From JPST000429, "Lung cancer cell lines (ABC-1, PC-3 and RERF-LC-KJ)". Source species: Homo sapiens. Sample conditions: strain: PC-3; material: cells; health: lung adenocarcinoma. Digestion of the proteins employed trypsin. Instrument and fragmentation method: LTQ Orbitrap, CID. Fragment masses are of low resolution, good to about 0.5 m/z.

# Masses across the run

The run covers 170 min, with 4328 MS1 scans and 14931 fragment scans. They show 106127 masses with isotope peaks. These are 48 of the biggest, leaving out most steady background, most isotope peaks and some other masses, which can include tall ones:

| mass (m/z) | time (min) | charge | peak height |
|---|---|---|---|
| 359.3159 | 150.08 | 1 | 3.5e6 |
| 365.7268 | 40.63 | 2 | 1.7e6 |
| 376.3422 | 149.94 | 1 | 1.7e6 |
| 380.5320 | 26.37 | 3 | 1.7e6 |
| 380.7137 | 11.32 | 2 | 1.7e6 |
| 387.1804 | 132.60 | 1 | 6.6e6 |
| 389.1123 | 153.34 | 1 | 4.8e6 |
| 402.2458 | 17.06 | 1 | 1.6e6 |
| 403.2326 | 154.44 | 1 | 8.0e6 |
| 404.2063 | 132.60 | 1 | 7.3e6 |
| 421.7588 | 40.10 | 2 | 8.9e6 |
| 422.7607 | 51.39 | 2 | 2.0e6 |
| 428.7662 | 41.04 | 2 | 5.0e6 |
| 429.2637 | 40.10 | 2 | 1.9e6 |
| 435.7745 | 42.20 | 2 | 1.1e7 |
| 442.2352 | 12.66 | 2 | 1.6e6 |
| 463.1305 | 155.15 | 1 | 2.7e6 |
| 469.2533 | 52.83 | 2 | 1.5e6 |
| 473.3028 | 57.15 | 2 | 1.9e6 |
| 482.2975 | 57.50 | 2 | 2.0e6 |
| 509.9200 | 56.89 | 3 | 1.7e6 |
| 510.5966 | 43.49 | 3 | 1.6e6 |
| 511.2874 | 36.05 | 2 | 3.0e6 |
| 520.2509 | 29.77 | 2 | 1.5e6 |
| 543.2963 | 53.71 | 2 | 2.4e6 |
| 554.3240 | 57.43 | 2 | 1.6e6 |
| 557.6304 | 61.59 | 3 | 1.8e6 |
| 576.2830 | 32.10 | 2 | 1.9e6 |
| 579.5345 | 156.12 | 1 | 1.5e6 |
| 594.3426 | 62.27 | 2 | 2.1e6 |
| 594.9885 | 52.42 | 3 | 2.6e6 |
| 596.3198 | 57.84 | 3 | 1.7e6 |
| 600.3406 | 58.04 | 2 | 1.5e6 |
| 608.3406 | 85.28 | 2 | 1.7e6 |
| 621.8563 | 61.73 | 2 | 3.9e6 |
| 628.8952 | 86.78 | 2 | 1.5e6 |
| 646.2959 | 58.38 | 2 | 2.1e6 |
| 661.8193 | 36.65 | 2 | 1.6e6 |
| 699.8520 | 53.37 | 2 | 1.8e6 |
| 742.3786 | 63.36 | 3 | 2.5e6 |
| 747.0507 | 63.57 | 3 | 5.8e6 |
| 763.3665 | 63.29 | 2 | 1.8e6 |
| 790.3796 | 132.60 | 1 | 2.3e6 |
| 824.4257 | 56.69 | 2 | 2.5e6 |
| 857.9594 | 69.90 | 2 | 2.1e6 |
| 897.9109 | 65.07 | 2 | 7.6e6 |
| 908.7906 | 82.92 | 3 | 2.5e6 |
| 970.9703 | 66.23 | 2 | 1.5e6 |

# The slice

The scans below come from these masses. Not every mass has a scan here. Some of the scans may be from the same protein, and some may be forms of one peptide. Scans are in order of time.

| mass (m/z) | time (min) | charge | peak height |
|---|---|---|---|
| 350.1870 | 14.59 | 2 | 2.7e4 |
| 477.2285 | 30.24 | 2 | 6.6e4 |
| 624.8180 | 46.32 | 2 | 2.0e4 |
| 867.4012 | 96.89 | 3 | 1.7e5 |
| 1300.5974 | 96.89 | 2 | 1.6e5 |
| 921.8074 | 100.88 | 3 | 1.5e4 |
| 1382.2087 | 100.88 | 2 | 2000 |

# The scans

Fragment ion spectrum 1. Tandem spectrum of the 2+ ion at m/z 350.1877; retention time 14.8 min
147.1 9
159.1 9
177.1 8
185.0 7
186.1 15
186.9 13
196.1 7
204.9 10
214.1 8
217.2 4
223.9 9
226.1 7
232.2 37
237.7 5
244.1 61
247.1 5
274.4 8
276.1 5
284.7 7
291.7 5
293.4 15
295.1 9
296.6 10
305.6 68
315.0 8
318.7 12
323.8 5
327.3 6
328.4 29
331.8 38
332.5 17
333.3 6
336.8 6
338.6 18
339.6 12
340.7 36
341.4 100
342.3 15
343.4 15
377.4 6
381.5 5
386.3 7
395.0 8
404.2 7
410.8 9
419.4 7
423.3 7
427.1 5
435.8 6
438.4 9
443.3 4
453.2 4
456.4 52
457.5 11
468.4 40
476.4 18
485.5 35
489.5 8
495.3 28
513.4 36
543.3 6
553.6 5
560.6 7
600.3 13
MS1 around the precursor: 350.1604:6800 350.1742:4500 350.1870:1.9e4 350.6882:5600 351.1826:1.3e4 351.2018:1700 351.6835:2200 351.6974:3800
Fragment annotation:
| m/z | ion |
|---|---|
| 147.1 | y1 |
| 159.1 | a2 |
| 244.1 | y2 or b3 |
| 341.4 | precursor-H2O 2+ |
| 456.4 | y4 |
| 457.5 | y4 M+1 |
| 513.4 | y5 |
| 600.3 | y6 |
Shortlist:
#1 VSGPDPK, probability 0.99

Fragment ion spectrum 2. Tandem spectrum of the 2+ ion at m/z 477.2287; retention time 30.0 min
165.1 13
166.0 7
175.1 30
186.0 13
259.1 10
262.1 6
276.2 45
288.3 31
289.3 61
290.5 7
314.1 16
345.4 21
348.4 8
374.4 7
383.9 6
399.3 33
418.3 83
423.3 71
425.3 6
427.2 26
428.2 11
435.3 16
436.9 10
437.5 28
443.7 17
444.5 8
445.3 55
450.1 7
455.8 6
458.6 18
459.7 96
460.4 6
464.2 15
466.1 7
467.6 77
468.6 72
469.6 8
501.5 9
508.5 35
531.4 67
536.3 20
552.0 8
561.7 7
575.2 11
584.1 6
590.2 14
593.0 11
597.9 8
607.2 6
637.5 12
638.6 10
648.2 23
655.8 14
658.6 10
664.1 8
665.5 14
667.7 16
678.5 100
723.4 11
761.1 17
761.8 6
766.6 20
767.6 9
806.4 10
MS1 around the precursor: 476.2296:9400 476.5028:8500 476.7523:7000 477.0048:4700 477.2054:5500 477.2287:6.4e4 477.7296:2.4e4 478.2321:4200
Fragment annotation:
| m/z | ion |
|---|---|
| 175.1 | y1 |
| 276.2 | y2 |
| 289.3 | b2 |
| 418.3 | b3 |
| 423.3 | y3 |
| 531.4 | b4 |
| 536.3 | y4 |
| 665.5 | y5 |
| 678.5 | b5 |
Shortlist:
#1 NC[+71.0371]ELFTR, probability 0.90

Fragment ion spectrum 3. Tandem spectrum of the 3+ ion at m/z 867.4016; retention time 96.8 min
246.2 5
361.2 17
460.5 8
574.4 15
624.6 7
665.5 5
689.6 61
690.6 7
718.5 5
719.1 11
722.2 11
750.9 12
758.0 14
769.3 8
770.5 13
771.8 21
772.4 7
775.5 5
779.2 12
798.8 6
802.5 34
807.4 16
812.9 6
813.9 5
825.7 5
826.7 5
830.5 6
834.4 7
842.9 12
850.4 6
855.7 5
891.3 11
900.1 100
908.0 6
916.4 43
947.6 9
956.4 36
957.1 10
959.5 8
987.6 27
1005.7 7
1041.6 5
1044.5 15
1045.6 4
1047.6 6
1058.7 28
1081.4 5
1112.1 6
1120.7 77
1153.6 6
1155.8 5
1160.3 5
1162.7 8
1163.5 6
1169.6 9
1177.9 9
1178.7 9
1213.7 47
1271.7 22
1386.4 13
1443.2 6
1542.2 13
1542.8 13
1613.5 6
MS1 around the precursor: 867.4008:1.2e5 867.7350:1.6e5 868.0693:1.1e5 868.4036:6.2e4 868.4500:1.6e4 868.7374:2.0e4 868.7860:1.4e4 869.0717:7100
Fragment annotation:
| m/z | ion |
|---|---|
| 246.2 | y2 |
| 361.2 | y3 |
| 460.5 | y4 |
| 574.4 | y5 |
| 665.5 | y13 2+ |
| 689.6 | y6 |
| 690.6 | y6 M+1 |
| 722.2 | y14 2+ |
| 769.3 | b6 |
| 771.8 | b13 2+ |
| 779.2 | y15 2+ |
| 802.5 | y7 |
| 807.4 | b14 2+ |
| 842.9 | y16 2+ |
| 900.1 | b16 2+ |
| 916.4 | b7 |
| 947.6 | b17-H2O 2+ |
| 956.4 | b17 2+ |
| 987.6 | y9 |
| 1041.6 | y10-NH3 |
| 1044.5 | b8 |
| 1045.6 | b8 M+1 |
| 1047.6 | y19 2+ |
| 1058.7 | y10 |
| 1120.7 | b20 2+ |
| 1153.6 | y21-H2O 2+ |
| 1162.7 | y21 2+ |
| 1177.9 | b21 2+ |
| 1213.7 | b22 2+ |
| 1271.7 | b10 |
| 1542.8 | b13 |
Shortlist:
#1 IYDDDFFQNLDGVANALDNVDAR, probability 0.99

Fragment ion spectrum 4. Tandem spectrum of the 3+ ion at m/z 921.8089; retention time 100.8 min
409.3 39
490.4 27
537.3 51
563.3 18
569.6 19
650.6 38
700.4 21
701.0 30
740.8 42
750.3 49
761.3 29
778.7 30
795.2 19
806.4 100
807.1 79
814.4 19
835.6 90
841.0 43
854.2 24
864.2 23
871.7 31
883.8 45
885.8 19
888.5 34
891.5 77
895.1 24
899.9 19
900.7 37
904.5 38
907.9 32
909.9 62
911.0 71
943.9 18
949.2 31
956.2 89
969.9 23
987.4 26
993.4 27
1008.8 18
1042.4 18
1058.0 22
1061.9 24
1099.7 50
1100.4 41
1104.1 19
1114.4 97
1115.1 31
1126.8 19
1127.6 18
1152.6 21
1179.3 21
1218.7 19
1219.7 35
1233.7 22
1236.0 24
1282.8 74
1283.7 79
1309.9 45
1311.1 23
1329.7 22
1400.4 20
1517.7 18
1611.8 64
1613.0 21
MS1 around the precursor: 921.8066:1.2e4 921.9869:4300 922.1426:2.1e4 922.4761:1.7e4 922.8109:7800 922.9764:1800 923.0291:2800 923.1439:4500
Fragment annotation:
| m/z | ion |
|---|---|
| 409.3 | y3 |
| 537.3 | y4 |
| 650.6 | y5 |
| 700.4 | b13 2+ |
| 750.3 | b14 2+ |
| 778.7 | y6 |
| 806.4 | b15 2+ |
| 835.6 | y7 |
| 841.0 | b16-H2O 2+ |
| 888.5 | b8 |
| 891.5 | b17-H2O 2+ |
| 900.7 | b17 2+ |
| 956.2 | b18-H2O 2+ |
| 987.4 | b9 |
| 993.4 | b19 2+ |
| 1058.0 | b20 2+ |
| 1114.4 | b21 2+ |
| 1152.6 | y10 |
| 1236.0 | b23 2+ |
| 1611.8 | b15 |
| 1613.0 | b15 M+1 |
Shortlist:
#1 VSM[+15.9949]PTENIVLEVAVLSTEGQIQDFK, probability 0.90

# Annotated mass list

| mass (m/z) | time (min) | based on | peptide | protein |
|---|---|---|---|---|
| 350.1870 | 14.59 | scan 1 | VSGPDPK | UBA1 |
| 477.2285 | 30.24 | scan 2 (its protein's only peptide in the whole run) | NC[+71.0371]ELFTR | F10 (rests on one peptide) |
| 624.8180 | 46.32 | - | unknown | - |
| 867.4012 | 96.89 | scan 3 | IYDDDFFQNLDGVANALDNVDAR | UBA1 |
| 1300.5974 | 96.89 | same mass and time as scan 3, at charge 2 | IYDDDFFQNLDGVANALDNVDAR | UBA1 |
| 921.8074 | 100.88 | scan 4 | VSM[+15.9949]PTENIVLEVAVLSTEGQIQDFK | ADGRL2 |
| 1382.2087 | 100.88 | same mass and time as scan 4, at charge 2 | VSM[+15.9949]PTENIVLEVAVLSTEGQIQDFK | ADGRL2 |

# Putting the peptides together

- Scans 1 and 3: 2 peptides of Ubiquitin-like modifier-activating enzyme 1 (UBA1, P22314). These scans cover residues 12-18 and 559-581 of its 1058 residues.